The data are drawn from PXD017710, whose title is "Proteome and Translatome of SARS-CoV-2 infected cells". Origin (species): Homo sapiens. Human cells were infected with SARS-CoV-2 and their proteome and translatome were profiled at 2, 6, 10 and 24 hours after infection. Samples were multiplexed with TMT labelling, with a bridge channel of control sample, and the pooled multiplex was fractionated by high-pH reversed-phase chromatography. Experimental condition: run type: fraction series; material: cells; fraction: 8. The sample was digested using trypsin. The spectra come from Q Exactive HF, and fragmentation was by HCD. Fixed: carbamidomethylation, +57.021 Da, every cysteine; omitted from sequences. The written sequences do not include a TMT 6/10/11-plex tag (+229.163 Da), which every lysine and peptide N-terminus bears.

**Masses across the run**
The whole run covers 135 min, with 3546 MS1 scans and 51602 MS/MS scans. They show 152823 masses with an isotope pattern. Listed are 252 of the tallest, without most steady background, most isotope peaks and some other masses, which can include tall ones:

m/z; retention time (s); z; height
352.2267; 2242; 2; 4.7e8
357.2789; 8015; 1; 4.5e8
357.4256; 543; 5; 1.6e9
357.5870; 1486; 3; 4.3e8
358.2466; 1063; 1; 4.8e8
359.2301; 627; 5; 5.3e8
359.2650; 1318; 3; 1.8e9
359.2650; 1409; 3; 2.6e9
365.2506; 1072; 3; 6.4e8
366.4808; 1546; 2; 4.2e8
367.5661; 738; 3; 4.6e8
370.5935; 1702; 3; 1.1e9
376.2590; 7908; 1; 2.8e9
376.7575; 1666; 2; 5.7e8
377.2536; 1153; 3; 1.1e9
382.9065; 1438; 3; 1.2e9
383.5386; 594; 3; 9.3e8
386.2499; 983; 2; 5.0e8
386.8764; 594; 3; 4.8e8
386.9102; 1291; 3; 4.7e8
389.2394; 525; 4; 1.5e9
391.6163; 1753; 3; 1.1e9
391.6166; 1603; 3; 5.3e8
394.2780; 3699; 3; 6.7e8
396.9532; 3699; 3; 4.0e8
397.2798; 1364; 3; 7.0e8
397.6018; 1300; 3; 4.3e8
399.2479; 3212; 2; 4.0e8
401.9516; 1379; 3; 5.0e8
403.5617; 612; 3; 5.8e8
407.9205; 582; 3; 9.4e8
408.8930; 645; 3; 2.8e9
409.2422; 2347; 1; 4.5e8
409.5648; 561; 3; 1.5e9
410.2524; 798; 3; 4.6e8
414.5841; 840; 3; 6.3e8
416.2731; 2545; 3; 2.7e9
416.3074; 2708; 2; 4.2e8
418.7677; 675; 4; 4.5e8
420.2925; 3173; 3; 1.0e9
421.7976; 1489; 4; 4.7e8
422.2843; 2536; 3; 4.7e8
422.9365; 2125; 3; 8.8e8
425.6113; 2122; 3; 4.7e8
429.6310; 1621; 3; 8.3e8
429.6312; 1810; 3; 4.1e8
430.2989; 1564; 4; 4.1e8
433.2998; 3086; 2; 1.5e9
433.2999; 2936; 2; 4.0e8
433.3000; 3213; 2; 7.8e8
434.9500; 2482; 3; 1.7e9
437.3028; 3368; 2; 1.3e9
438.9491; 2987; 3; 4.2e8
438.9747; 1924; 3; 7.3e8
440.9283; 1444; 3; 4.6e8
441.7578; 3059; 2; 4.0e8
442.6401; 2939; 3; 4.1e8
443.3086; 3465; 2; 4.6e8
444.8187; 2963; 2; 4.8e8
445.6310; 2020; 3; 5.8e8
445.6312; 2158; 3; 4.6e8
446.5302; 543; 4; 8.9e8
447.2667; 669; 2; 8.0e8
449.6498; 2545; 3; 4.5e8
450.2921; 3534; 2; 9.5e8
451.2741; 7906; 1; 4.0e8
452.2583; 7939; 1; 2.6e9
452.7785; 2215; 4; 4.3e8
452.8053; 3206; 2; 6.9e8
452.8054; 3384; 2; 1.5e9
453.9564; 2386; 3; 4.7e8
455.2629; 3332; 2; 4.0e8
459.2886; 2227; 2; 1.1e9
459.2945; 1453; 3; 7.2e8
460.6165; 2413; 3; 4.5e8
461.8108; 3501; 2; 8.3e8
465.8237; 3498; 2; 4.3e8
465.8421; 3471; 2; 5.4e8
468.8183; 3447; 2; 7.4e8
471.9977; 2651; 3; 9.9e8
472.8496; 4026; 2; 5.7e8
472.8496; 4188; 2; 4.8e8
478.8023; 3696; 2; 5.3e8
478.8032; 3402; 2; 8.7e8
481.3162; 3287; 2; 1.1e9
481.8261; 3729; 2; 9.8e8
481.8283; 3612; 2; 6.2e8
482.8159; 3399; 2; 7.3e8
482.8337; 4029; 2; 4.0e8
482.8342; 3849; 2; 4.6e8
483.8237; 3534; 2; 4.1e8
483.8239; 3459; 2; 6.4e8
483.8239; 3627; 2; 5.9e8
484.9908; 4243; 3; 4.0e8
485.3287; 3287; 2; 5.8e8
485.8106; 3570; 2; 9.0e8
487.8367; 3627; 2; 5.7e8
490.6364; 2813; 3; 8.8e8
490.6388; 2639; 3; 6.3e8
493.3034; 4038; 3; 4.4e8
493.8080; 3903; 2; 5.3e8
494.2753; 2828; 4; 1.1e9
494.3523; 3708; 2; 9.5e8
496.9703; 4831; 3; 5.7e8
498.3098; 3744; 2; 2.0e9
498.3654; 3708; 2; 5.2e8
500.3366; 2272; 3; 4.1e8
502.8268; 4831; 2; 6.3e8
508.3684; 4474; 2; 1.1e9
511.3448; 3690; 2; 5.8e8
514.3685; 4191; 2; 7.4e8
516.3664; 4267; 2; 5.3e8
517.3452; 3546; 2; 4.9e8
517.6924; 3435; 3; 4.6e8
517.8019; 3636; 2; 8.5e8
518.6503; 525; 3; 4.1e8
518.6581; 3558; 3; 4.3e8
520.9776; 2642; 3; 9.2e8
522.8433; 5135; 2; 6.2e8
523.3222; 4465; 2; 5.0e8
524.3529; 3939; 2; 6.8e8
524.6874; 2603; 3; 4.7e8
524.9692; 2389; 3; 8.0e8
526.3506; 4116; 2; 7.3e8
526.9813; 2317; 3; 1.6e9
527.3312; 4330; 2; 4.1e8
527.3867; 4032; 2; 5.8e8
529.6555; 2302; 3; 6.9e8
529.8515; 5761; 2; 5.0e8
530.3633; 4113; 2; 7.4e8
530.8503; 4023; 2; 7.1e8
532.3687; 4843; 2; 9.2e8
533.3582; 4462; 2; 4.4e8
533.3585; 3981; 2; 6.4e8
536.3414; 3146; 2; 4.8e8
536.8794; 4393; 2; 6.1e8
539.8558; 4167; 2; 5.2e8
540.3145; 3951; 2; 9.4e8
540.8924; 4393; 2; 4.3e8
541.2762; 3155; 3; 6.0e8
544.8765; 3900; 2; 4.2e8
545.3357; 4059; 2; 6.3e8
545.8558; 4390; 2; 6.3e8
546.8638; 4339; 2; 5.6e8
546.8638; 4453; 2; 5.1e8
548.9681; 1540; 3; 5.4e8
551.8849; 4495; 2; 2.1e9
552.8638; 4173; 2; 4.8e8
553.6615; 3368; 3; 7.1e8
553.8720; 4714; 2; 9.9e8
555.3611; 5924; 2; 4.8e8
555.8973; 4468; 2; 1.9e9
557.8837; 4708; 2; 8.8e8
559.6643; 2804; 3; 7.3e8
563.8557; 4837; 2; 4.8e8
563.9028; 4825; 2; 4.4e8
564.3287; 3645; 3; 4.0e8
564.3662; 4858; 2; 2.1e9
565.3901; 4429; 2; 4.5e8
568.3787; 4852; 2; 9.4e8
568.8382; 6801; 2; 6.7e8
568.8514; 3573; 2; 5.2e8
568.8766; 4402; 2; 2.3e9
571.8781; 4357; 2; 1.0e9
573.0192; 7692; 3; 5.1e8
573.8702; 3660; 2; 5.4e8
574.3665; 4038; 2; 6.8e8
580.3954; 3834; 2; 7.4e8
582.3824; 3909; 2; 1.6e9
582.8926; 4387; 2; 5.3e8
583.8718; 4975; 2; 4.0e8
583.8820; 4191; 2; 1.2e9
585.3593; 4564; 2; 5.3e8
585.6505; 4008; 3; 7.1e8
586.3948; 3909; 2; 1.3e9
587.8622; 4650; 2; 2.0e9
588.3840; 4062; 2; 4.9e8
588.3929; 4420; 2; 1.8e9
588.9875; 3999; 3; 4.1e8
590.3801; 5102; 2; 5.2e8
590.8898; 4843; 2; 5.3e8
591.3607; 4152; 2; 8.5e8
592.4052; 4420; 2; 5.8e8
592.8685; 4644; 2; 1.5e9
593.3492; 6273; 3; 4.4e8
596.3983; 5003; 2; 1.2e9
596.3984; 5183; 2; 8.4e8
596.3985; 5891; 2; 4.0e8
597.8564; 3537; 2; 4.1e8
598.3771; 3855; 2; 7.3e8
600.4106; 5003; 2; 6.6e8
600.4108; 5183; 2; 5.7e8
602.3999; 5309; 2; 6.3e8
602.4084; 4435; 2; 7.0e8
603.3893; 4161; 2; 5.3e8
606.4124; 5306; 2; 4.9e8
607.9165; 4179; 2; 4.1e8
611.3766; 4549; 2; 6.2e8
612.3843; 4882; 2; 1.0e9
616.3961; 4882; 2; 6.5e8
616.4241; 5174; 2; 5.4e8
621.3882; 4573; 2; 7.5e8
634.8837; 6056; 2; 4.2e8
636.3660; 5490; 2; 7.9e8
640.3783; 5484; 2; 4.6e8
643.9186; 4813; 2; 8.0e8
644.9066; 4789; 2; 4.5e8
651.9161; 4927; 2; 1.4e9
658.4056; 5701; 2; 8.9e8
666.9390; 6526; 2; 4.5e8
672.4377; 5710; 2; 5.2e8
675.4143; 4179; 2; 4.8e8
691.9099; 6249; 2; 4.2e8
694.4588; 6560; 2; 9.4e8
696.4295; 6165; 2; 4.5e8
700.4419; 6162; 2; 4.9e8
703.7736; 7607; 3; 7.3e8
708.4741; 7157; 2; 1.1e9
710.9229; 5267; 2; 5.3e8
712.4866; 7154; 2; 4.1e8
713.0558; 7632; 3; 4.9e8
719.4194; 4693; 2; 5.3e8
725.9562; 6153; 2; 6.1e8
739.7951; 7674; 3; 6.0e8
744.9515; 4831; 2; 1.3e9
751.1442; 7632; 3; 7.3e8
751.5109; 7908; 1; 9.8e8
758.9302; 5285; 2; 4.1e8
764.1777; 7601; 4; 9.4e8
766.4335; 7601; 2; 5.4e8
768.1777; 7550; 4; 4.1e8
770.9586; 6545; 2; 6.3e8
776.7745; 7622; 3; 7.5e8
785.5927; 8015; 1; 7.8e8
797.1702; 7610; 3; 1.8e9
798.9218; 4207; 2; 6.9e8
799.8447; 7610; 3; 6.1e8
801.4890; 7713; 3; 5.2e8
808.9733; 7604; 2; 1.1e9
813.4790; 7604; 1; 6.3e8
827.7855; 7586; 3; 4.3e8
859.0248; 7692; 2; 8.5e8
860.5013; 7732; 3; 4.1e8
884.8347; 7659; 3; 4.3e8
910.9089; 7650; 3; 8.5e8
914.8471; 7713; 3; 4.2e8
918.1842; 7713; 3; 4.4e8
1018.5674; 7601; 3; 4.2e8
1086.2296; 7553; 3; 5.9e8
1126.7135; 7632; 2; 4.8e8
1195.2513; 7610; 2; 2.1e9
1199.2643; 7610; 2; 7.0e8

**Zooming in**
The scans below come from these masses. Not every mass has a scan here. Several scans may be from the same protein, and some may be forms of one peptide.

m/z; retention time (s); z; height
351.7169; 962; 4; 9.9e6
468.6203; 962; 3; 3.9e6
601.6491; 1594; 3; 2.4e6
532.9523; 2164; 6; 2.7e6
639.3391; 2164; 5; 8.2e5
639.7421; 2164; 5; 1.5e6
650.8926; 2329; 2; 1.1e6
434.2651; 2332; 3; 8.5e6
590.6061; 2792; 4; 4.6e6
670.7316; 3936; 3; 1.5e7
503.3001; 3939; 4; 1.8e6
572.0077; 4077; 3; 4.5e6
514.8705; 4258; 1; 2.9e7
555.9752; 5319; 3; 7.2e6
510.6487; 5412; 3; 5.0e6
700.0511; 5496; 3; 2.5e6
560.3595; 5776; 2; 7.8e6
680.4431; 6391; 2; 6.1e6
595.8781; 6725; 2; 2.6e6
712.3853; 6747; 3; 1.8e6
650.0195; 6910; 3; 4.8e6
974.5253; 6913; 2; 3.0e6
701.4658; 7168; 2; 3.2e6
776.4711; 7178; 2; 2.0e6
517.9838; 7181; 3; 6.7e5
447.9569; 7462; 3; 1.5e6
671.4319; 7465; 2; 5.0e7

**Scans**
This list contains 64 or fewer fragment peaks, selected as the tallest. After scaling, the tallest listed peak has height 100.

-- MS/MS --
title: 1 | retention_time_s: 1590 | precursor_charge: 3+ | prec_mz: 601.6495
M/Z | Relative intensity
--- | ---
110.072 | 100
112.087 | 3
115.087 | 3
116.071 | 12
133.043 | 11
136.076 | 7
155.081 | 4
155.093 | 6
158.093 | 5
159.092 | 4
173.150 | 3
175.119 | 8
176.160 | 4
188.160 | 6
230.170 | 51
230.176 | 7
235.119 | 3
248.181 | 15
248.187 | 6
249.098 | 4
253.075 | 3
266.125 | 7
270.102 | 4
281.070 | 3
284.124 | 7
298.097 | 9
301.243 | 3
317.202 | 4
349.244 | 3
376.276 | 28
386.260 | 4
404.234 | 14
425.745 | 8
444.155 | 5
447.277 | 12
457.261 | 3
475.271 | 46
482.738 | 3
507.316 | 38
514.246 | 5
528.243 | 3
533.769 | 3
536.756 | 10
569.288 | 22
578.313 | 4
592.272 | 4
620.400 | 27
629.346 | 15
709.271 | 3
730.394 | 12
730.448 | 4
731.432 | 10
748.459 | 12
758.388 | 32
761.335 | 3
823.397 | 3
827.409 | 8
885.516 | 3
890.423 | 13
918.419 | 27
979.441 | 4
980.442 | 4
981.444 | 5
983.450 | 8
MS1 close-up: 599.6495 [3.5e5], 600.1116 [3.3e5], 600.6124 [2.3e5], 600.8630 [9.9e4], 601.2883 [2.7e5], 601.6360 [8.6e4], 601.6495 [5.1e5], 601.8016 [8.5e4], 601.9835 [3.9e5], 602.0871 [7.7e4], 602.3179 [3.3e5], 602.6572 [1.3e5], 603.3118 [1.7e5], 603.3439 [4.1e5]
Marked peaks: y1 +K 376.276, y2 +M 507.316, y3 +I 620.400, y4 +Q 748.459, y5 +H 885.516, b1 +S 317.202, b2 +S 404.234, b3 +A 475.271, b5 +PG 629.346, b6 +E 758.388, b7 +C 918.419, b8++ +H 528.243, b9++ +Q 592.272, y4-H2O 730.448, y4-NH3 731.432, b3-H2O 457.261, a3 447.277, a6 730.394, a7 890.423, int(PG) 155.081, int(HQ) 266.125, int(CH-CO) 270.102, int(PGE) 284.124, int(CH) 298.097, int(PGEC) 444.155, int(PGECHQ) 709.271, imm H 110.072, imm C(cam) 133.043, tag ion 230.170
Plausible peptides: {"SSAPGECHQIMK": 0.99}
From: Microtubule-actin cross-linking factor 1, isoforms 1/2/3/4/5 (MACF1, Q9UPN3)

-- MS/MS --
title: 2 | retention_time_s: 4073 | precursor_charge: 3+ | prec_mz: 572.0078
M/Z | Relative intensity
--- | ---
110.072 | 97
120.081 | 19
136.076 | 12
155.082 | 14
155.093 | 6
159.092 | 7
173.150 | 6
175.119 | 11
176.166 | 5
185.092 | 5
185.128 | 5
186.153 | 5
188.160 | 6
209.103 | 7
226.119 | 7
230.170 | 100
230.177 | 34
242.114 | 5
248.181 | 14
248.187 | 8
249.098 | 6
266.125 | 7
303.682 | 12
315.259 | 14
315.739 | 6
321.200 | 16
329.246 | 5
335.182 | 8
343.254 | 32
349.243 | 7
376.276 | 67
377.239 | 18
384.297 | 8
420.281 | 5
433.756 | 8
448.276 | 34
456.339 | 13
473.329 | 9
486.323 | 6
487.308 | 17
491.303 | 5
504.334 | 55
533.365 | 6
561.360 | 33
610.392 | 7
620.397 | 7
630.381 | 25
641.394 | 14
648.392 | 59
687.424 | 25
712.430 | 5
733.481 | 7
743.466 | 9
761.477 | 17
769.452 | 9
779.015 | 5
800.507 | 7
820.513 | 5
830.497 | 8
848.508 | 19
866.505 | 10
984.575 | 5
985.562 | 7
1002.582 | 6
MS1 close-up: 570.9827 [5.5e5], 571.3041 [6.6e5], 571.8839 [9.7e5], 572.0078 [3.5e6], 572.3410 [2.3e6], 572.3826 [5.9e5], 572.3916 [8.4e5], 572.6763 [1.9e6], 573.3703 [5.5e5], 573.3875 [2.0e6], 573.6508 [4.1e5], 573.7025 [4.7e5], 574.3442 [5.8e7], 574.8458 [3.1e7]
Marked peaks: y1 +K 376.276, y2 +Q 504.334, y3 +H 641.394, y3++ 321.200, y4 +A 712.430, y5 +G 769.452, y6 +P 866.505, y6++ 433.756, b1 +F 377.239, b2 +A 448.276, b3 +L 561.360, b4 +S 648.392, b5 +L 761.477, b6 +S 848.508, b8 +PG 1002.582, y2-H2O 486.323, y2-NH3 487.308, b4-H2O 630.381, b5-H2O 743.466, b6-H2O 830.497, b8-H2O 984.575, a1 349.243, a2 420.281, a3 533.365, a4 620.397, a5 733.481, a6 820.513, int(PG) 155.082, int(SP) 185.092, int(AL) 185.128, int(AH) 209.103, int(PGA) 226.119, int(SPG) 242.114, int(HQ) 266.125, imm H 110.072, imm F 120.081, tag ion 230.170
Plausible peptides: {"FALSLSPGAHQK": 0.99}
From: Myeloid differentiation primary response protein MyD88 (MYD88, Q99836)

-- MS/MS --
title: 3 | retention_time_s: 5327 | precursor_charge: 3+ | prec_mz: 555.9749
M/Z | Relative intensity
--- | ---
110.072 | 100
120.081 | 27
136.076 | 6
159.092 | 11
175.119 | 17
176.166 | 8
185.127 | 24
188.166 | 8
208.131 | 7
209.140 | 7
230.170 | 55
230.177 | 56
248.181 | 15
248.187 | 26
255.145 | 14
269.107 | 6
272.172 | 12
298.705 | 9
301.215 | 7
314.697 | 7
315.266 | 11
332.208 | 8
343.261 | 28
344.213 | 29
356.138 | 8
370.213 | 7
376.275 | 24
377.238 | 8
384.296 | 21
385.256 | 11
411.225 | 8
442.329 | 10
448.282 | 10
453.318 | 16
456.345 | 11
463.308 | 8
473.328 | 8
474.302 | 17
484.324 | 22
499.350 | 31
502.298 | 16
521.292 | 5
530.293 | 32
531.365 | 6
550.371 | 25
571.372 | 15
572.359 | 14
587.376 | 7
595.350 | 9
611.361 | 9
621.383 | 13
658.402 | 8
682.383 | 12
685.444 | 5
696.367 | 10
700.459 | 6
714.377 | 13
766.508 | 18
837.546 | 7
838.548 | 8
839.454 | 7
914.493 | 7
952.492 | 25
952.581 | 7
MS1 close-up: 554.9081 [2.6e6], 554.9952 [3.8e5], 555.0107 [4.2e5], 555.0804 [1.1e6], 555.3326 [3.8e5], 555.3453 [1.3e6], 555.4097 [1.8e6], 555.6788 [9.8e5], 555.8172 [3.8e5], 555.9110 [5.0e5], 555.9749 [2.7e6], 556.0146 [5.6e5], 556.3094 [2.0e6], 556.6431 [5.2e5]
Marked peaks: y1 +R 175.119, y2 +P 272.172, y3 +L 385.256, y4 +V 484.324, y5 +H 621.383, y7 +SM 839.454, b1 +N 344.213, b2 +W 530.293, b4 +PS 714.377, b6 +LS 914.493, y2-NH3 255.145, y7-H2O++ 411.225, b4-H2O 696.367, a2 502.298, int(SMH) 356.138, imm H 110.072, imm W 159.092, tag ion 230.170
Plausible peptides: {"NWPSLSMHVLPR": 0.99}
From: Laminin subunit alpha-5 (LAMA5, O15230)

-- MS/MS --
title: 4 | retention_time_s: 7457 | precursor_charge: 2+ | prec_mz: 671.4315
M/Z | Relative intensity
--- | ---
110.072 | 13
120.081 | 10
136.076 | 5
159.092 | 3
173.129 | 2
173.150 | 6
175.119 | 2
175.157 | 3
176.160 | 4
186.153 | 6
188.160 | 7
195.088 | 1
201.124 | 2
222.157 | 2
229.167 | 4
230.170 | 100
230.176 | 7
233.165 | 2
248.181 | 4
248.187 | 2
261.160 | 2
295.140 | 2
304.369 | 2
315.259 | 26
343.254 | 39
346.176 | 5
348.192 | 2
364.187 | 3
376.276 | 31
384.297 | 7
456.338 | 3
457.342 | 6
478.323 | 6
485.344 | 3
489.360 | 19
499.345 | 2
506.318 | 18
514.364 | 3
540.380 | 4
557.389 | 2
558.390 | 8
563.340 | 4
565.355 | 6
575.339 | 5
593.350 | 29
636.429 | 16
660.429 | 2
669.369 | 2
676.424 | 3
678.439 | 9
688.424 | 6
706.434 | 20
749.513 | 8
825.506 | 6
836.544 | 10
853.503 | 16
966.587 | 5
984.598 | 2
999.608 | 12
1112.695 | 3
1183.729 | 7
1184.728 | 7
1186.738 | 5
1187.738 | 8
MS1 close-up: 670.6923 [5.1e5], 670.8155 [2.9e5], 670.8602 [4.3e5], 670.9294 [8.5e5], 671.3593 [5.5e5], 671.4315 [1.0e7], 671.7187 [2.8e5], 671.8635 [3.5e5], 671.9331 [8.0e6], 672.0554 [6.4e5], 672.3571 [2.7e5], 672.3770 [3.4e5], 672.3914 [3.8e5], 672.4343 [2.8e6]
Marked peaks: y1 +K 376.276, y2 +L 489.360, y3 +F 636.429, y4 +L 749.513, y5 +S 836.544, y6 +Y 999.608, b1 +L 343.254, b2 +Y 506.318, b3 +S 593.350, b4 +L 706.434, b5 +F 853.503, b6 +L 966.587, b3-H2O 575.339, b4-H2O 688.424, a1 315.259, a2 478.323, a3 565.355, a4 678.439, a5 825.506, int(SL-CO) 173.129, int(SL) 201.124, int(LF-CO) 233.165, int(LF) 261.160, int(YSL-H2O) 346.176, int(SLF) 348.192, int(YSL) 364.187, imm F 120.081, imm Y 136.076, tag ion 230.170
Plausible peptides: {"LYSLFLK": 0.90, "LYSIFIK": 0.05}
Leucine and isoleucine cannot be told apart here.
From: Succinate--CoA ligase [ADP-forming] subunit beta, mitochondrial (SUCLA2, Q9P2R7) (or a close relative)

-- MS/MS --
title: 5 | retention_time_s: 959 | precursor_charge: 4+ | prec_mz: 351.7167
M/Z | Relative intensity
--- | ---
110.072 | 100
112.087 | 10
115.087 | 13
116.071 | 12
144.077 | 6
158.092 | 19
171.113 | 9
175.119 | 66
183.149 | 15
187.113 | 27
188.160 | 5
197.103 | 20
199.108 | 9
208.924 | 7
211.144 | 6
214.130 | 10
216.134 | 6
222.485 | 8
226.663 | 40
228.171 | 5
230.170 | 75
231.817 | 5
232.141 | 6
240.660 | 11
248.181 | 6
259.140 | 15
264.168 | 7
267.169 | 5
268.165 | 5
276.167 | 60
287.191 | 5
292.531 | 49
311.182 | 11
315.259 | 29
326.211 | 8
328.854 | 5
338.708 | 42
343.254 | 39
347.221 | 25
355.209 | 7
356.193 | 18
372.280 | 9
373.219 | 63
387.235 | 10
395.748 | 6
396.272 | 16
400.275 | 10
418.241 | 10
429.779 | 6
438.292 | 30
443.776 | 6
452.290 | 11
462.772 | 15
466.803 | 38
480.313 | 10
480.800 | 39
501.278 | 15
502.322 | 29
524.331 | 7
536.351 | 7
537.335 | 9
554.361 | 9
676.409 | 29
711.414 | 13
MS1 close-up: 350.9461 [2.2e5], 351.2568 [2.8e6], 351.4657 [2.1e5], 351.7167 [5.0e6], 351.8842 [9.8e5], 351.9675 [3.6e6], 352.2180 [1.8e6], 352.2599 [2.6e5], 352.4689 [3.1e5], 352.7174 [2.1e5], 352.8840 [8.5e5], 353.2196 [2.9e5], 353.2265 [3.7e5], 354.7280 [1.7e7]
Marked peaks: y1 +R 175.119, y2 +T 276.167, y3 +P 373.219, y3++ 187.113, y5 +GA 501.278, y7 +PL 711.414, y9++ +GR 462.772, b1 +L 343.254, b2 +H 480.313, b2++ 240.660, b3 +G 537.335, b4++ +R 347.221, b4+++ 231.817, b5++ +P 395.748, b5+++ 264.168, b6++ +L 452.290, b7++ +G 480.800, y1-NH3 158.092, y2-NH3 259.140, y3-H2O 355.209, y3-NH3 356.193, b4-NH3 676.409, b4-NH3++ 338.708, b5-NH3++ 387.235, b6-NH3++ 443.776, a1 315.259, int(LG) 171.113, int(PL-CO) 183.149, int(PT) 199.108, int(PL) 211.144, int(GR) 214.130, int(PLG) 268.165, int(GRP) 311.182, imm H 110.072, imm R-NH3 112.087, tag ion 230.170
Plausible peptides: {"LHGRPLGAPTR": 0.99}
From: Laminin subunit alpha-5 (LAMA5, O15230)

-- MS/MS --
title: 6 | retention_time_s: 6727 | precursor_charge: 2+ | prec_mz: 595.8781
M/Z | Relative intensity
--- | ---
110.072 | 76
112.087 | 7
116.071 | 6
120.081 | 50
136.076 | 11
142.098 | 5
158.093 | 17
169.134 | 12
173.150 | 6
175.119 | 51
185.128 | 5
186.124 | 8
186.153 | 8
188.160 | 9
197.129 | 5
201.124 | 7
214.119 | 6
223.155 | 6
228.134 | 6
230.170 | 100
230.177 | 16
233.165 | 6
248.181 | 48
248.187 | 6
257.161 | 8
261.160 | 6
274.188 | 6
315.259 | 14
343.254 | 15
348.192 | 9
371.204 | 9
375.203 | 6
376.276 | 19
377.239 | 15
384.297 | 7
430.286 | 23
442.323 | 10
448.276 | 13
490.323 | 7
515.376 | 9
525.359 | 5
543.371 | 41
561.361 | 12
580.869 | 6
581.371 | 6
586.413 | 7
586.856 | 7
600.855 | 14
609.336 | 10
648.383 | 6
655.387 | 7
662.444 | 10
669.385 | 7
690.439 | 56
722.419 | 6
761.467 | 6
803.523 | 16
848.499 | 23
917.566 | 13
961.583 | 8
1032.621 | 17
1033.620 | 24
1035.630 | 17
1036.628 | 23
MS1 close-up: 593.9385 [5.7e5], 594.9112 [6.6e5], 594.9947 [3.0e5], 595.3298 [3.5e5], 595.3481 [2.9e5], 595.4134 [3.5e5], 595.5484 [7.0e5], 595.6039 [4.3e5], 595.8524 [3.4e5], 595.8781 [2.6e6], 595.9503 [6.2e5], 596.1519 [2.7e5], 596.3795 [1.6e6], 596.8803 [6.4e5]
Marked peaks: y1 +R 175.119, y2 +V 274.188, y5 +FLN 648.383, y6 +L 761.467, y7 +S 848.499, b1 +L 343.254, b2 +S 430.286, b3 +L 543.371, b4 +F 690.439, b5 +L 803.523, b6 +N 917.566, y1-NH3 158.093, y2-NH3 257.161, y3-NH3 371.204, b3-H2O 525.359, a1 315.259, a3 515.376, a4 662.444, int(SLF) 348.192, int(FLN) 375.203, imm R-NH3 112.087, imm F 120.081, tag ion 230.170
Plausible peptides: {"LSLFLNVR": 0.99}
From: Myeloid differentiation primary response protein MyD88 (MYD88, Q99836)

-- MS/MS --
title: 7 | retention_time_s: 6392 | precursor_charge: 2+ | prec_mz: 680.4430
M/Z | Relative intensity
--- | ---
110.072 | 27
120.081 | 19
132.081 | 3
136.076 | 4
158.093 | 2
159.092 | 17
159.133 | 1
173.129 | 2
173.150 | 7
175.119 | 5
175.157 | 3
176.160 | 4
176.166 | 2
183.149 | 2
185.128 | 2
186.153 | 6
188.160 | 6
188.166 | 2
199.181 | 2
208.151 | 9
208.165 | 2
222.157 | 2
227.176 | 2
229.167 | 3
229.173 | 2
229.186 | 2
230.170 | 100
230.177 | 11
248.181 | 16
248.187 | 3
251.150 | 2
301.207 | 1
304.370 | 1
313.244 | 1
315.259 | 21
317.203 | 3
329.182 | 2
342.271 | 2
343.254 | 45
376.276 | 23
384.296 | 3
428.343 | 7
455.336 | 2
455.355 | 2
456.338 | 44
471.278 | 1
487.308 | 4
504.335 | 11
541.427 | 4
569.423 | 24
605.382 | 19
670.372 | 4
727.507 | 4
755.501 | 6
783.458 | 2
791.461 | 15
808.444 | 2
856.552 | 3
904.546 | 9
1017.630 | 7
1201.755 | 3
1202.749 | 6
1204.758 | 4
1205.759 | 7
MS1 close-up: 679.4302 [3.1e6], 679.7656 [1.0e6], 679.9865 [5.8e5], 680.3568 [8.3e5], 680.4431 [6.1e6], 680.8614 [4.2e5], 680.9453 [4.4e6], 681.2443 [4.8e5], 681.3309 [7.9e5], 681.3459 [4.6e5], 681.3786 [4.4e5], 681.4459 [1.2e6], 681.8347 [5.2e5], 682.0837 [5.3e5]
Marked peaks: y1 +K 376.276, y2 +Q 504.335, y3 +T 605.382, y4 +W 791.461, y5 +L 904.546, y6 +L 1017.630, b1 +L 343.254, b2 +L 456.338, b3 +L 569.423, b4 +W 755.501, b5 +T 856.552, y2-NH3 487.308, a1 315.259, a2 428.343, a3 541.427, a4 727.507, int(LL-CO) 199.181, int(LL) 227.176, imm W 159.092, tag ion 230.170
Plausible peptides: {"LLLWTQK": 0.99}
From: Microtubule-actin cross-linking factor 1, isoforms 1/2/3/4/5 (MACF1, Q9UPN3)

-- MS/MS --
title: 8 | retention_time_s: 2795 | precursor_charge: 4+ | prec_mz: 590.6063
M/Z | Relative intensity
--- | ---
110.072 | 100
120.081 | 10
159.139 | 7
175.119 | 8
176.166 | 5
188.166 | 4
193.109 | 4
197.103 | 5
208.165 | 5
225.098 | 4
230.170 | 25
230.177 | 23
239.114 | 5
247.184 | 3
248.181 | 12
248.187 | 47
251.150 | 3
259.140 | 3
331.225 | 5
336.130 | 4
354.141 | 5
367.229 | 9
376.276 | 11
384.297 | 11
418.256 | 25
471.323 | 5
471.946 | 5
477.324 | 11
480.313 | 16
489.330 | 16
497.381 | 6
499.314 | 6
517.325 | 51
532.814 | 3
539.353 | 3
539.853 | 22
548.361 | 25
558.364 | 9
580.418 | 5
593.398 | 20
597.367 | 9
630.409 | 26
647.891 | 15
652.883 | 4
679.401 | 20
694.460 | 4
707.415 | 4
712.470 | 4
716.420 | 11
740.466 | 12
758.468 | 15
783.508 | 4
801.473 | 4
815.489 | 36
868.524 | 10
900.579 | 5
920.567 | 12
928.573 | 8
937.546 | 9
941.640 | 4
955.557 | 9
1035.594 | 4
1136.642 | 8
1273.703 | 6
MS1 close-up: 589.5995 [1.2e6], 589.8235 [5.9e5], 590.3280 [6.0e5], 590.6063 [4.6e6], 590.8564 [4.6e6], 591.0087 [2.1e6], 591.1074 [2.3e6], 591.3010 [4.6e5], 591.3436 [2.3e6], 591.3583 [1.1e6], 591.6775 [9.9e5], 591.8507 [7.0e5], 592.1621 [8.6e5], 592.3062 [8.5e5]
Marked peaks: y1 +K 376.276, y2 +T 477.324, b3 +LLH 593.398, b4 +F 740.466, b5 +Q 868.524, a4 712.470, imm H 110.072, imm F 120.081, tag ion 230.170
Plausible peptides: {"LLHFQN[Deamidated]AVEIEKTK via the M+1 peak": 0.30}
From: Microtubule-actin cross-linking factor 1, isoforms 1/2/3/4/5 (MACF1, Q9UPN3), if the peptide is right

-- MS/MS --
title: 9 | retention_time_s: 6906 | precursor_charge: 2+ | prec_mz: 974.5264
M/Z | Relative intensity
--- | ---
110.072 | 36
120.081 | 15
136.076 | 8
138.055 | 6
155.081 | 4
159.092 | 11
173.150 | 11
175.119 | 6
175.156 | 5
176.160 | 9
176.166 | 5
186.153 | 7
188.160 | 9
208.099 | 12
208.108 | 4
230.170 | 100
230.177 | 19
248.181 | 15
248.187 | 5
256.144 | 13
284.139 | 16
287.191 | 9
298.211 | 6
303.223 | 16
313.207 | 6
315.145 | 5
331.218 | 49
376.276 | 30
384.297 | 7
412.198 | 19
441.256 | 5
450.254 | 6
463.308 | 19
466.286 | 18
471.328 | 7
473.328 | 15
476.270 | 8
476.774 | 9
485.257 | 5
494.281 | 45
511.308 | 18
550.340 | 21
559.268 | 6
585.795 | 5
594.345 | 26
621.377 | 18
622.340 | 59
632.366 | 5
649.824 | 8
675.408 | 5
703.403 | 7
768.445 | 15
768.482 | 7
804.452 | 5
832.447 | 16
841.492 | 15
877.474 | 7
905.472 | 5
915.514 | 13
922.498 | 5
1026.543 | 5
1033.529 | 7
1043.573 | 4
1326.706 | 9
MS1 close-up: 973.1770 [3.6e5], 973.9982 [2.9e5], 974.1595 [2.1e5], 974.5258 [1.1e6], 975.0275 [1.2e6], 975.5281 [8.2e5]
Marked peaks: y1 +K 376.276, y2 +S 463.308, y3 +S 550.340, y4 +A 621.377, y5 +F 768.445, y6 +F 915.514, y7 +Q 1043.573, y9 +PW 1326.706, b1 +T 331.218, b2 +Y 494.281, b3 +Q 622.340, b5 +PW 905.472, b6 +Q 1033.529, y7-NH3 1026.543, b2-H2O 476.270, a1 303.223, a2 466.286, a3 594.345, a5 877.474, int(PW-CO) 256.144, int(PW) 284.139, int(WQ) 315.145, int(QPW) 412.198, int(PWQF) 559.268, imm F 120.081, imm Y 136.076, imm W 159.092, tag ion 230.170
Plausible peptides: {"TYQPWQFFASSK": 0.99}
From: Laminin subunit alpha-5 (LAMA5, O15230)

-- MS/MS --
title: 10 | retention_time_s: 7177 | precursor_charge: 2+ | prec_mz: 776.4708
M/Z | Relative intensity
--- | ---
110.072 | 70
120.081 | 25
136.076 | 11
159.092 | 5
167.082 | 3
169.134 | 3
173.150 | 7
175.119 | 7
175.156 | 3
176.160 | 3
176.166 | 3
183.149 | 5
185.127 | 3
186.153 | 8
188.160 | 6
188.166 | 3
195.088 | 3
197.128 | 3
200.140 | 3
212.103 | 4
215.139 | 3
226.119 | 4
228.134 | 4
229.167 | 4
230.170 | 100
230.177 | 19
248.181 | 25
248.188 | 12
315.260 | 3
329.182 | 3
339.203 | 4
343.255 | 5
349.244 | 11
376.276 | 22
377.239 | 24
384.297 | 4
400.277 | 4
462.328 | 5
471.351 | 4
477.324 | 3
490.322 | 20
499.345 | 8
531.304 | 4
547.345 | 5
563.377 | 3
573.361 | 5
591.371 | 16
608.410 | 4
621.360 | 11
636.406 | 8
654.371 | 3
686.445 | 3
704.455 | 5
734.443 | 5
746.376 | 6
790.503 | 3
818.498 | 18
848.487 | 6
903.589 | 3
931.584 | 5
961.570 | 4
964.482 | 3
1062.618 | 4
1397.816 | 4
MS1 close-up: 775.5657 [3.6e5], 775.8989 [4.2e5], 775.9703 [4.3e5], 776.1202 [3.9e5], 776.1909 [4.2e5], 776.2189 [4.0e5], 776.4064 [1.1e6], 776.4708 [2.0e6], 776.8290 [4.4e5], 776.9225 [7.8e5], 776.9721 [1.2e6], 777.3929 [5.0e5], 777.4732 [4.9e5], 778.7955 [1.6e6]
Marked peaks: y1 +K 376.276, y3 +MN 621.360, y4 +I 734.443, y5 +N 848.487, y6 +I 961.570, b1 +F 377.239, b2 +L 490.322, b3 +T 591.371, b4 +I 704.455, b5 +N 818.498, b6 +I 931.584, b7 +M 1062.618, b3-H2O 573.361, b4-H2O 686.445, a1 349.244, a2 462.328, a3 563.377, a5 790.503, a6 903.589, int(TIN) 329.182, imm F 120.081, tag ion 230.170
Plausible peptides: {"FLTINIMNK": 0.99}
From: Prolyl endopeptidase-like (PREPL, Q4J6C6)

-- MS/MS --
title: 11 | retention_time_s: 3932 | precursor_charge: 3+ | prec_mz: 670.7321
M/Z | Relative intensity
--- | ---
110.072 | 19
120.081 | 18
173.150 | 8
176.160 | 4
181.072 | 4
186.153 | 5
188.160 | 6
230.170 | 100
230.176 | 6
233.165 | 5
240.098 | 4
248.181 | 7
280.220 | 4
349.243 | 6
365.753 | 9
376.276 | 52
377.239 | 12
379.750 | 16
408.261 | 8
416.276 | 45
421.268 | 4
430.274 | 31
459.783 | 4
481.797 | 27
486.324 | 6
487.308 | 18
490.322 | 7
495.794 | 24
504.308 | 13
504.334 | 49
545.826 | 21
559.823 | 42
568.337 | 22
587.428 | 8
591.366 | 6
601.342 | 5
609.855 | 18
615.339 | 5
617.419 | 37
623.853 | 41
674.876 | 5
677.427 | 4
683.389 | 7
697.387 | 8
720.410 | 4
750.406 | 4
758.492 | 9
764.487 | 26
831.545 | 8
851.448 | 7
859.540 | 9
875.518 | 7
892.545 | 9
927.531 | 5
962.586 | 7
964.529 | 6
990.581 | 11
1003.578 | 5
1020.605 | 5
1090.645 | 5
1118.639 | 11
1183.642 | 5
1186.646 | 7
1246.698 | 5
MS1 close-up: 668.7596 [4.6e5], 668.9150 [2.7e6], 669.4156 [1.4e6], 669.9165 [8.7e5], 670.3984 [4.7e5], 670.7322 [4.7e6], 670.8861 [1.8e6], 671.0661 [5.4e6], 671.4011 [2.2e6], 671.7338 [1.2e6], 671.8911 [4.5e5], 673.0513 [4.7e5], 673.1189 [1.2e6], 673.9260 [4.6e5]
Marked peaks: y1 +K 376.276, y2 +Q 504.334, y3 +L 617.419, y4 +F 764.487, y5 +Q 892.545, y6 +Q 1020.605, b1 +K 587.428, b3 +GN 758.492, b3++ 379.750, b4 +T 859.540, b4++ 430.274, b5 +M 990.581, b5++ 495.794, b6 +Q 1118.639, b6++ 559.823, b7 +Q 1246.698, b7++ 623.853, b8++ +F 697.387, y2-H2O 486.324, y2-NH3 487.308, y5-NH3 875.518, y6-NH3 1003.578, b4-H2O++ 421.268, b7-NH3++ 615.339, a4 831.545, a5 962.586, a6 1090.645, imm F 120.081, tag ion 230.170
Plausible peptides: {"KGNTMQQFLQK": 0.99}
From: Protein FAM50A (FAM50A, Q14320)

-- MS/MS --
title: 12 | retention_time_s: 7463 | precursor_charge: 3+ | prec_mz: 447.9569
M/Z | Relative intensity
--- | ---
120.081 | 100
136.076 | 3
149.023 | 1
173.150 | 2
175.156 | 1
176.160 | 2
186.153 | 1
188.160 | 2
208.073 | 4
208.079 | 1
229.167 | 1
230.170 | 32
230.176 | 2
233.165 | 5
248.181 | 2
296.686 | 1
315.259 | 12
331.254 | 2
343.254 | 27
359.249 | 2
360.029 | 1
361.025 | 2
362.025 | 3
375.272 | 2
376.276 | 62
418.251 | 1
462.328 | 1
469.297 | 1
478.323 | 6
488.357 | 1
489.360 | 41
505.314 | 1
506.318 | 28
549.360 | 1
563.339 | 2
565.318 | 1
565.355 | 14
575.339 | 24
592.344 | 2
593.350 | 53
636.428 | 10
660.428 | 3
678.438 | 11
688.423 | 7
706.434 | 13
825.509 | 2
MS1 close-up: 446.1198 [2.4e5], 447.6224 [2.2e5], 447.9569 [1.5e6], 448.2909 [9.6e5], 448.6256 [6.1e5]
Same neutral mass as scan 4, in a different charge state and at about the same time. Recurring here: scan 4's b1, b2, b3, b4, y1, y2 and y3.
Marked peaks: y1 +K 376.276, y2 +L 489.360, y3 +F 636.428, b1 +L 343.254, b2 +Y 506.318, b3 +S 593.350, b4 +L 706.434, y1-NH3 359.249, b3-H2O 575.339, b4-H2O 688.423, a1 315.259, a2 478.323, a3 565.355, a4 678.438, imm F 120.081, imm Y 136.076, tag ion 230.170
Plausible peptides: {"LYSLFLK": 0.90, "LYSIFIK": 0.05}
Leucine and isoleucine cannot be told apart here.
From: Succinate--CoA ligase [ADP-forming] subunit beta, mitochondrial (SUCLA2, Q9P2R7) (or a close relative)

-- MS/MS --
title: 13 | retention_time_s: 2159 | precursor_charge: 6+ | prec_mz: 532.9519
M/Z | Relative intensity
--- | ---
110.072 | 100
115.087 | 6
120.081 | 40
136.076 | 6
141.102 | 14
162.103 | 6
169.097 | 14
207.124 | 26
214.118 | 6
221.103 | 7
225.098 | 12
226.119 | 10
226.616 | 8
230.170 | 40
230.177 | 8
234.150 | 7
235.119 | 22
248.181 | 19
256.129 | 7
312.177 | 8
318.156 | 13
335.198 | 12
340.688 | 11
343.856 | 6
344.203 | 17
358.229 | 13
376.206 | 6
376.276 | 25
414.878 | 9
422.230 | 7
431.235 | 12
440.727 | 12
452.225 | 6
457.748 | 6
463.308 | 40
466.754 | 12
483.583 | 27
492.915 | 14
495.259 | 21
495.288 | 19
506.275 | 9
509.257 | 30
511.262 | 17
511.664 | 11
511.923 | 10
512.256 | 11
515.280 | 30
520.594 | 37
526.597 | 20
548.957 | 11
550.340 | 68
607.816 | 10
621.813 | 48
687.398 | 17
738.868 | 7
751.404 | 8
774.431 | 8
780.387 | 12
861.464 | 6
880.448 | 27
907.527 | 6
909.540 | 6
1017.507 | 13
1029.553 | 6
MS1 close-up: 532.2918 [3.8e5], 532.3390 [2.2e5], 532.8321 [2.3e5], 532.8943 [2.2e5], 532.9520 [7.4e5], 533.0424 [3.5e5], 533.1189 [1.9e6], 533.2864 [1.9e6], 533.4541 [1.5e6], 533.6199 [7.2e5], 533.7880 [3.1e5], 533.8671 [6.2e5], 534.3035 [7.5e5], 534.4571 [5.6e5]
Marked peaks: y1 +K 376.276, y2 +S 463.308, y3 +S 550.340, y4 +H 687.398, y4++ 344.203, y5 +S 774.431, y6 +S 861.464, y6++ 431.235, y7++ +A 466.754, y8 +P 1029.553, y8++ 515.280, y8+++ 343.856, b1 +Q 358.229, b2 +H 495.288, b3++ +Q 312.177, b4++ +G 340.688, b5 +A 751.404, b5++ 376.206, b6 +E 880.448, b6++ 440.727, b7 +H 1017.507, b7++ 509.257, b9++ +PQ 621.813, b9+++ 414.878, b11++ +PH 738.868, b11+++ 492.915, b12+++ +T 526.597, y4-H2O++ 335.198, y6-H2O++ 422.230, y7-H2O++ 457.748, y8-H2O++ 506.275, b12-H2O++ 780.387, int(PA-CO) 141.102, int(PA) 169.097, int(HP-CO) 207.124, int(VGG) 214.118, int(SH) 225.098, int(PQ) 226.119, int(HP) 235.119, int(PAS) 256.129, imm H 110.072, imm F 120.081, tag ion 230.170
Plausible peptides: {"QHQGAEHPQPHTLFVGGLPASSHSSK": 0.99}
From: Laminin subunit alpha-5 (LAMA5, O15230)

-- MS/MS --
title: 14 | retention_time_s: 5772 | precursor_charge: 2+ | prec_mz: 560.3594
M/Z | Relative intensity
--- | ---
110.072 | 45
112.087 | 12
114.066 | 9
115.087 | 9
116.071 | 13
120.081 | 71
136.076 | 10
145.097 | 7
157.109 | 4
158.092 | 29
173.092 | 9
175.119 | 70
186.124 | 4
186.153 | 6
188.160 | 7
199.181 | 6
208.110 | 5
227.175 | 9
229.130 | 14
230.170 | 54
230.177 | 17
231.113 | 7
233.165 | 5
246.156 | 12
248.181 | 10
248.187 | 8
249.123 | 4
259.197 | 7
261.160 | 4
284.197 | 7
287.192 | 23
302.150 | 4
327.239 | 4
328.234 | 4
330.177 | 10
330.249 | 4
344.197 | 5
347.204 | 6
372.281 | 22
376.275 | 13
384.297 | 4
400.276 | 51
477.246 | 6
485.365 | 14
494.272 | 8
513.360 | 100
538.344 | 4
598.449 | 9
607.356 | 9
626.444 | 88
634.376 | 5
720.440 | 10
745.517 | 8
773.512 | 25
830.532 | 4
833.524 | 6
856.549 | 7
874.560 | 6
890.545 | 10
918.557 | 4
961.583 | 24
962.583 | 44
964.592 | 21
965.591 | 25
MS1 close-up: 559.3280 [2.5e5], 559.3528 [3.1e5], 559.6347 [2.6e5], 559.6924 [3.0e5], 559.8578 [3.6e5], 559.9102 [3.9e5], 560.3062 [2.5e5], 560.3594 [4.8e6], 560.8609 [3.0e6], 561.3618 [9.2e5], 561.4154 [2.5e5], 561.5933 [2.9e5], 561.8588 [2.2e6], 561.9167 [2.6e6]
Marked peaks: y1 +R 175.119, y2 +A 246.156, y3 +T 347.204, y4 +F 494.272, y5 +L 607.356, y6 +L 720.440, y7 +L 833.524, b1 +G 287.192, b2 +L 400.276, b3 +L 513.360, b4 +L 626.444, b5 +F 773.512, b6 +T 874.560, y1-H2O 157.109, y1-NH3 158.092, y2-NH3 229.130, y3-NH3 330.177, y4-NH3 477.246, b6-H2O 856.549, a1 259.197, a2 372.281, a3 485.365, a4 598.449, a5 745.517, int(TA-CO) 145.097, int(TA) 173.092, int(LL-CO) 199.181, int(LL) 227.175, int(FT-H2O) 231.113, int(LF-CO) 233.165, int(FT) 249.123, int(LF) 261.160, imm R-NH3 112.087, imm F 120.081, tag ion 230.170
Plausible peptides: {"GLLLFTAR": 0.99}
From: Laminin subunit alpha-5 (LAMA5, O15230)

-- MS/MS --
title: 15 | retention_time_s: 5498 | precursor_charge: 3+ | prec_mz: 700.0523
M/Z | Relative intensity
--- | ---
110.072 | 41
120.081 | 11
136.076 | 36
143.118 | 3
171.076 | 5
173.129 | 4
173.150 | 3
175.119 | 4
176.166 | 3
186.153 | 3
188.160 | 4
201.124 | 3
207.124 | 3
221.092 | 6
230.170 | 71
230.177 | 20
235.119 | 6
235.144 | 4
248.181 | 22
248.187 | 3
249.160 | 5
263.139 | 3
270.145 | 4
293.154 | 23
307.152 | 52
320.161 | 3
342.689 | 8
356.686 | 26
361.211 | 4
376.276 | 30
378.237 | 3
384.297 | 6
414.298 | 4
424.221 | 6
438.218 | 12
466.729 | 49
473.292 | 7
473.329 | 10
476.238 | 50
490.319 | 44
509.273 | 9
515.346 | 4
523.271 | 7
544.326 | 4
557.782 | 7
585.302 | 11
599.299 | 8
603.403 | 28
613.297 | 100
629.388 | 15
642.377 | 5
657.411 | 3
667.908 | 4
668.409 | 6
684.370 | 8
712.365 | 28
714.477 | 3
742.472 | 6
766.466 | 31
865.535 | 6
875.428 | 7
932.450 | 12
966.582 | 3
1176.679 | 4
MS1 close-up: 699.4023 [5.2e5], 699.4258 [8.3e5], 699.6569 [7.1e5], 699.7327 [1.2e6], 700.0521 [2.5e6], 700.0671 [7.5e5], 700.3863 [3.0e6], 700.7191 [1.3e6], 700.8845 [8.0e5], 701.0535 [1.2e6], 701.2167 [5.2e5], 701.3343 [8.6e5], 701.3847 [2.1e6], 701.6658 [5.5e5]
Marked peaks: y1 +K 376.276, y2 +N 490.319, y3 +L 603.403, y4 +Y 766.466, y5 +V 865.535, y6 +T 966.582, b1 +M 361.211, b2 +D 476.238, b3 +H 613.297, b3++ 307.152, b4 +V 712.365, b4++ 356.686, b5 +Y 875.428, b5++ 438.218, b6 +G 932.450, b6++ 466.729, b7++ +L 523.271, y2-NH3 473.292, b8-H2O++ 557.782, a3 585.302, a4 684.370, int(LS-CO) 173.129, int(LS) 201.124, int(YG) 221.092, int(VY-CO) 235.144, int(VY) 263.139, int(VYG) 320.161, imm H 110.072, imm Y 136.076, tag ion 230.170
Plausible peptides: {"MDHVYGLSTVYLNK": 0.99}
From: Microtubule-actin cross-linking factor 1, isoforms 1/2/3/4/5 (MACF1, Q9UPN3)

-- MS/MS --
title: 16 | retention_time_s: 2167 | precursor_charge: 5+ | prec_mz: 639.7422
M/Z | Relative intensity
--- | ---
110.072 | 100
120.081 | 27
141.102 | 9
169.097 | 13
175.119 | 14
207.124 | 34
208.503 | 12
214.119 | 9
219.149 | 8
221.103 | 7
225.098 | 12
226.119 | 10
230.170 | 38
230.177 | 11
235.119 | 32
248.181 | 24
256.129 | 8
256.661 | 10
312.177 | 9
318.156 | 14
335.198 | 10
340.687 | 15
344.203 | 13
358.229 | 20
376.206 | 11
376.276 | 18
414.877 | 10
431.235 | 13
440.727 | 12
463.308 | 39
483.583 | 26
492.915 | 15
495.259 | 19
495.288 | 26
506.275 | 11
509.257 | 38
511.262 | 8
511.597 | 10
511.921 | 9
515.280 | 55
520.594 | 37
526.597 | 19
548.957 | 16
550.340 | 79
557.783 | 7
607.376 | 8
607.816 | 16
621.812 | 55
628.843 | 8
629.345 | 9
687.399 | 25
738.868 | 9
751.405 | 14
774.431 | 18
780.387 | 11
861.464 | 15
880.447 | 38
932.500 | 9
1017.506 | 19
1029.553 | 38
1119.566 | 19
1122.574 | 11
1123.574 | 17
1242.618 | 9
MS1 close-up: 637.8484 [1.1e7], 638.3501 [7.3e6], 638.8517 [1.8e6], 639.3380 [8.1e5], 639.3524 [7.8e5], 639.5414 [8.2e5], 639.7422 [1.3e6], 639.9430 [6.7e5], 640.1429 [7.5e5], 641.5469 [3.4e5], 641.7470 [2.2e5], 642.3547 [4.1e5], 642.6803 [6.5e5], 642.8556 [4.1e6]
Marked peaks: y1 +K 376.276, y2 +S 463.308, y3 +S 550.340, y4 +H 687.399, y4++ 344.203, y5 +S 774.431, y6 +S 861.464, y6++ 431.235, y7 +A 932.500, y8 +P 1029.553, y8++ 515.280, y11++ +GGL 628.843, b1 +Q 358.229, b2 +H 495.288, b3++ +Q 312.177, b4++ +G 340.687, b5 +A 751.405, b5++ 376.206, b6 +E 880.447, b6++ 440.727, b7 +H 1017.506, b7++ 509.257, b8++ +P 557.783, b9 +Q 1242.618, b9++ 621.812, b9+++ 414.877, b11++ +PH 738.868, b11+++ 492.915, b12+++ +T 526.597, y4-H2O++ 335.198, y8-H2O++ 506.275, b12-H2O++ 780.387, b19-NH3++ 1122.574, int(PA-CO) 141.102, int(PA) 169.097, int(HP-CO) 207.124, int(VGG) 214.119, int(SH) 225.098, int(PQ) 226.119, int(HP) 235.119, int(PAS) 256.129, imm H 110.072, imm F 120.081, tag ion 230.170, y11++ 13C 629.345
Plausible peptides: {"QHQGAEHPQPHTLFVGGLPASSHSSK via the M+2 peak": 0.99}
From: Laminin subunit alpha-5 (LAMA5, O15230)

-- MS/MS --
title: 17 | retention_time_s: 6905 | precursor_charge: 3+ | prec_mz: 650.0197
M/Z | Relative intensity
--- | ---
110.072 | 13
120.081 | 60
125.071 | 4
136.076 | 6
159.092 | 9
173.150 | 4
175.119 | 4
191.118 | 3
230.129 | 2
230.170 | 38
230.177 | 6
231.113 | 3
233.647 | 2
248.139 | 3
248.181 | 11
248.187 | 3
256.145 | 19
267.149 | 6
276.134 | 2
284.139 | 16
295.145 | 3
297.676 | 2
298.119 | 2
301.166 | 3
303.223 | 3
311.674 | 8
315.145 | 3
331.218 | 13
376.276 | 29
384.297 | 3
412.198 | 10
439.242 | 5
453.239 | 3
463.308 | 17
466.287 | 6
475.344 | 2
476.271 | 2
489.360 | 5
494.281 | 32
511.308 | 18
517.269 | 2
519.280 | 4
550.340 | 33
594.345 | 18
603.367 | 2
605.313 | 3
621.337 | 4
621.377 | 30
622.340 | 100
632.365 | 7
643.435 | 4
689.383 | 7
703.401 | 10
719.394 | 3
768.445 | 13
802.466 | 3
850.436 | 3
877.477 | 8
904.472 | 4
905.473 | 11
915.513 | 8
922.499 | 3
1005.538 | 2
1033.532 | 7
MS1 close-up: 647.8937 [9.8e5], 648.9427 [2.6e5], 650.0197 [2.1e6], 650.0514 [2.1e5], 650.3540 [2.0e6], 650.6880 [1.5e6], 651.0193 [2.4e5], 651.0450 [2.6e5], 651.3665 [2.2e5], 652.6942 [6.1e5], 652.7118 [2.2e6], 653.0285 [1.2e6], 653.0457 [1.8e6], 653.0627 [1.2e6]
The same neutral mass as scan 9, in a different charge state and at about the same time. Recurring here: scan 9's b5, b6, y1, y2, y3, y4, y5 and y6.
Marked peaks: y1 +K 376.276, y2 +S 463.308, y3 +S 550.340, y4 +A 621.377, y5 +F 768.445, y6 +F 915.513, b1 +T 331.218, b2 +Y 494.281, b3 +Q 622.340, b4 +P 719.394, b5 +W 905.473, b6 +Q 1033.532, y4-H2O 603.367, b2-H2O 476.271, b3-NH3 605.313, a1 303.223, a2 466.287, a3 594.345, a5 877.477, a6 1005.538, int(QF-CO) 248.139, int(PW-CO) 256.145, int(FF-CO) 267.149, int(QF) 276.134, int(PW) 284.139, int(FF) 295.145, int(WQ) 315.145, int(QPW) 412.198, imm F 120.081, imm Y 136.076, imm W 159.092, tag ion 230.170
Plausible peptides: {"TYQPWQFFASSK": 0.99}
From: Laminin subunit alpha-5 (LAMA5, O15230)

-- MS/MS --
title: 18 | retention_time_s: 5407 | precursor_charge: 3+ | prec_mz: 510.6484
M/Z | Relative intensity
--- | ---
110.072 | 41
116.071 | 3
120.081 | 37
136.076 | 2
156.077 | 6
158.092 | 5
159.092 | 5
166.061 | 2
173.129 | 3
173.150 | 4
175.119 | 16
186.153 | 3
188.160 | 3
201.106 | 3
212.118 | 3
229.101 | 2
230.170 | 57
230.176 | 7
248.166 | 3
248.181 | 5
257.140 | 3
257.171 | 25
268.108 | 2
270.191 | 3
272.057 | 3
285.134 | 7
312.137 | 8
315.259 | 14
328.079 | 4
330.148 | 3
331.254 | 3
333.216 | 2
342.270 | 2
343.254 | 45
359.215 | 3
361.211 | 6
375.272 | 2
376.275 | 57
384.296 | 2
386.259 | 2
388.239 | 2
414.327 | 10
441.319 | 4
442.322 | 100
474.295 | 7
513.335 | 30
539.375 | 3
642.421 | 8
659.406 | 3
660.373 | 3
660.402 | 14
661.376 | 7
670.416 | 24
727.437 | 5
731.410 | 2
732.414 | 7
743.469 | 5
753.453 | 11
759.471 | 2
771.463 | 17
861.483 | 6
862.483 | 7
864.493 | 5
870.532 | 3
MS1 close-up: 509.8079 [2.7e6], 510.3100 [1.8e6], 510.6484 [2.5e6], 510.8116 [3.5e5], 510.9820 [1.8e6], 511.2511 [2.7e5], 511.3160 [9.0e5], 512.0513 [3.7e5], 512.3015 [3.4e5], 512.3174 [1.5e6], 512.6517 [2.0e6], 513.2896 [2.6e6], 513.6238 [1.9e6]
Marked peaks: y1 +K 376.275, y2 +H 513.335, y2++ 257.171, y3 +F 660.402, y4 +V 759.471, b1 +L 343.254, b2 +V 442.322, b3 +P 539.375, b4 +M 670.416, b5 +T 771.463, b6 +V 870.532, b5-H2O 753.453, a1 315.259, a2 414.327, a4 642.421, a5 743.469, int(PM-CO) 201.106, int(PM) 229.101, int(FH-CO) 257.140, int(FH) 285.134, int(PMT-H2O) 312.137, int(PMT) 330.148, imm H 110.072, imm F 120.081, tag ion 230.170
Plausible peptides: {"LVPMTVFHK": 0.99}
From: Prolyl endopeptidase-like (PREPL, Q4J6C6)

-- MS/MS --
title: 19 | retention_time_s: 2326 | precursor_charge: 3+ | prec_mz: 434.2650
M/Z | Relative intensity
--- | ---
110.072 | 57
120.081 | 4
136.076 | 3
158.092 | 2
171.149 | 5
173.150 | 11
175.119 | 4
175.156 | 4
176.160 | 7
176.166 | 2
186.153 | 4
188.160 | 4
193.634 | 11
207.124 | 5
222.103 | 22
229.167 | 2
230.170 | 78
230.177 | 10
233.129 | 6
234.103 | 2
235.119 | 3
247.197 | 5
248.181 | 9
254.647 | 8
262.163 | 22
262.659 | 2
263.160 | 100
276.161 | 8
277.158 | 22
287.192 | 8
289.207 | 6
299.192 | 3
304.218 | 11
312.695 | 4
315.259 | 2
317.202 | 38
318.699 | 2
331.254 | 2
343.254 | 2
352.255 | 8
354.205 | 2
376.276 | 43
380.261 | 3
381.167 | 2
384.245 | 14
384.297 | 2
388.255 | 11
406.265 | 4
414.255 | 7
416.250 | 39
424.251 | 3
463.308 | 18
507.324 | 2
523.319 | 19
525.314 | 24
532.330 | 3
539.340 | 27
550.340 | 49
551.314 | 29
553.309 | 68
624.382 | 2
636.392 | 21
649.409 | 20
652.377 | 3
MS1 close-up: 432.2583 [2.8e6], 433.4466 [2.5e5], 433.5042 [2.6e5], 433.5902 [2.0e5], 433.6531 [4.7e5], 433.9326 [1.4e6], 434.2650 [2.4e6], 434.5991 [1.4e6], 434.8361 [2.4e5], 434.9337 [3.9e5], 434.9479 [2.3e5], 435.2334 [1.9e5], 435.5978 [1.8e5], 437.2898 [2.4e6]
Marked peaks: y1 +K 376.276, y2 +S 463.308, y3 +S 550.340, y4 +V 649.409, b1 +W 416.250, b2 +H 553.309, b2++ 277.158, b3 +V 652.377, y3-H2O 532.330, a1 388.255, a2 525.314, a3 624.382, imm H 110.072, tag ion 230.170
Plausible peptides: {"WHVVSSK": 0.99}
From: Microtubule-actin cross-linking factor 1, isoforms 1/2/3/4/5 (MACF1, Q9UPN3)

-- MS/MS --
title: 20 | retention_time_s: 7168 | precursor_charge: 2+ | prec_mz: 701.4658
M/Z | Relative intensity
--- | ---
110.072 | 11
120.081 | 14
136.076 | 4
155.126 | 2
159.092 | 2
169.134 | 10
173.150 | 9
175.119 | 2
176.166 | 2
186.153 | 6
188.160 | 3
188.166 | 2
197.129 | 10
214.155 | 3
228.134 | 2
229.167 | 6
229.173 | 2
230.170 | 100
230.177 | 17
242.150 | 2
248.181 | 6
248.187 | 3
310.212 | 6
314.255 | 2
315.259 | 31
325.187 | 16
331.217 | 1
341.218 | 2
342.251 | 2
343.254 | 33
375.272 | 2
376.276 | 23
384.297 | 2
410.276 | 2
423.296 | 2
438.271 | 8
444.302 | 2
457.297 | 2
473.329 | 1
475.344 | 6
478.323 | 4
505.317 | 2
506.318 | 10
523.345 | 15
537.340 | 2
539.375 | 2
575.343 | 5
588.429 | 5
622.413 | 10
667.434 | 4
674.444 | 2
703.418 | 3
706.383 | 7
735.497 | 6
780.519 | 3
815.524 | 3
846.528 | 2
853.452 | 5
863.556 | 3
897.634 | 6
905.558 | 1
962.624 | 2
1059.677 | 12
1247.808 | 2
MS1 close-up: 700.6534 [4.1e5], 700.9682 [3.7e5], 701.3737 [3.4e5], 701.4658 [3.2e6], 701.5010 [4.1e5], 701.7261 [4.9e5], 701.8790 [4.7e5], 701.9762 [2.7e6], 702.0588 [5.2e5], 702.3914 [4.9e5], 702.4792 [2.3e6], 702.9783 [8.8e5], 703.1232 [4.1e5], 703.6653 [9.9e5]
Marked peaks: y1 +K 376.276, y2 +F 523.345, y3 +V 622.413, y4 +L 735.497, y5 +Q 863.556, y6 +V 962.624, y7 +P 1059.677, b1 +I 343.254, b3 +PV 539.375, b4 +Q 667.434, b5 +L 780.519, y2-NH3 506.318, y5-NH3 846.528, a1 315.259, int(PVQ) 325.187, int(VQL) 341.218, int(PVQL) 438.271, int(PVQLV) 537.340, imm F 120.081, tag ion 230.170
Plausible peptides: {"IPVQLVFK": 0.99}
From: CD109 antigen (CD109, Q6YHK3)

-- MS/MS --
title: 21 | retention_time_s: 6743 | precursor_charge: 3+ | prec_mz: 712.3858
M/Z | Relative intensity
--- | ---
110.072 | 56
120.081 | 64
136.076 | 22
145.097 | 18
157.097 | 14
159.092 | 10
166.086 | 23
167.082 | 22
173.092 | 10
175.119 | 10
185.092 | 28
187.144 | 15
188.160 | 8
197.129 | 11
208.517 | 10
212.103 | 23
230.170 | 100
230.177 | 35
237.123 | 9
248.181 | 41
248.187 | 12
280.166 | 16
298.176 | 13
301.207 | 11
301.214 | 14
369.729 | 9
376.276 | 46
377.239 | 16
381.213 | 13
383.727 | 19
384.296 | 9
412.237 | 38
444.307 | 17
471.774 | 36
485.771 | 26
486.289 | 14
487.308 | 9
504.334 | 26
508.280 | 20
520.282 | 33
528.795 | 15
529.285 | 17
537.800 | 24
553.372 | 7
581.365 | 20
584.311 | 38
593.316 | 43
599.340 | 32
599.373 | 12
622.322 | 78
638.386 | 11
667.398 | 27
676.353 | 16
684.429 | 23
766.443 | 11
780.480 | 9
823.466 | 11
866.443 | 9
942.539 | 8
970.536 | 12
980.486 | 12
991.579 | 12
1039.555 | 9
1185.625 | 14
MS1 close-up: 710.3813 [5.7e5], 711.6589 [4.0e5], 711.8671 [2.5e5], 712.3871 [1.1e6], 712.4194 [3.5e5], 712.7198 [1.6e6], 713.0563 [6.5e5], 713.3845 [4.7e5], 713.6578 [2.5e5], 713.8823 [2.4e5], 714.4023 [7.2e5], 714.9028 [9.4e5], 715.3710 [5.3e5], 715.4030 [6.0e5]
Marked peaks: y1 +F 166.086, y2 +A 237.123, b2 +TL 444.307, b3 +H 581.365, b4 +G 638.386, b5 +Q 766.443, b5++ 383.727, b6 +G 823.466, b6++ 412.237, b7 +F 970.536, b7++ 485.771, b8++ +S 529.285, b9 +Q 1185.625, b9++ 593.316, b8-H2O 1039.555, b8-H2O++ 520.282, b9-H2O++ 584.311, b11-H2O++ 676.353, a3 553.372, a7 942.539, int(PSL-H2O) 280.166, int(PSL) 298.176, imm H 110.072, imm F 120.081, tag ion 230.170
Plausible peptides: {"TLHGQGFSQPSLTTLTAF": 0.98}
From: Prolyl endopeptidase-like (PREPL, Q4J6C6)

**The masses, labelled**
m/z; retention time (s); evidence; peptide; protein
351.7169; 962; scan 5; LHGRPLGAPTR; LAMA5
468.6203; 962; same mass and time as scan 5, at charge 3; LHGRPLGAPTR; LAMA5
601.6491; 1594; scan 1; SSAPGECHQIMK; MACF1
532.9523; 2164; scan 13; QHQGAEHPQPHTLFVGGLPASSHSSK; LAMA5
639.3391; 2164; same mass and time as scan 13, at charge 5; QHQGAEHPQPHTLFVGGLPASSHSSK; LAMA5
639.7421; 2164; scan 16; QHQGAEHPQPHTLFVGGLPASSHSSK via the M+2 peak; LAMA5
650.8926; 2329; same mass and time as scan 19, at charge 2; WHVVSSK; MACF1
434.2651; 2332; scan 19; WHVVSSK; MACF1
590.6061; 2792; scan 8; LLHFQN[Deamidated]AVEIEKTK via the M+1 peak (only a guess); MACF1, if the peptide is right
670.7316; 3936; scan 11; KGNTMQQFLQK; FAM50A
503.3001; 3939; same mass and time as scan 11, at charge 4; KGNTMQQFLQK; FAM50A
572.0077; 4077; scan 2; FALSLSPGAHQK; MYD88
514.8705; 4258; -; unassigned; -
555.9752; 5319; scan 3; NWPSLSMHVLPR; LAMA5
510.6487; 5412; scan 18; LVPMTVFHK; PREPL
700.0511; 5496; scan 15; MDHVYGLSTVYLNK; MACF1
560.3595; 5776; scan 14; GLLLFTAR; LAMA5
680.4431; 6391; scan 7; LLLWTQK; MACF1
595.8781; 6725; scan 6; LSLFLNVR; MYD88
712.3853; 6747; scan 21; TLHGQGFSQPSLTTLTAF; PREPL
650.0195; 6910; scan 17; TYQPWQFFASSK; LAMA5
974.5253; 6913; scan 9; TYQPWQFFASSK; LAMA5
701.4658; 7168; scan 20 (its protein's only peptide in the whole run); IPVQLVFK; CD109 (rests on one peptide)
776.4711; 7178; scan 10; FLTINIMNK; PREPL
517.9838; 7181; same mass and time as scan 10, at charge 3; FLTINIMNK; PREPL
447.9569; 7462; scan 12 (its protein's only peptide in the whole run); LYSLFLK; SUCLA2 (or a close relative) (rests on one peptide)
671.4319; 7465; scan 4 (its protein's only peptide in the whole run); LYSLFLK; SUCLA2 (or a close relative) (rests on one peptide)

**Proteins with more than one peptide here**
- Scans 1, 7, 15 and 19: 4 peptides of Microtubule-actin cross-linking factor 1, isoforms 1/2/3/4/5 (MACF1, Q9UPN3). These scans cover residues 200-206, 980-991, 1142-1155 and 6423-6429 of its 7388 residues. Scan 8 may belong here too.
- Scans 2 and 6: 2 peptides of Myeloid differentiation primary response protein MyD88 (MYD88, Q99836). These scans cover residues 33-40 and 239-250 of its 296 residues.
- Scans 3, 5, 9, 13, 14, 16 and 17: 5 peptides of Laminin subunit alpha-5 (LAMA5, O15230). These scans cover residues 181-192, 3362-3373, 3377-3384, 3455-3480 and 3496-3506 of its 3695 residues.
- Scans 10, 18 and 21: 3 peptides of Prolyl endopeptidase-like (PREPL, Q4J6C6). These scans cover residues 264-272, 455-463 and 541-558 of its 727 residues.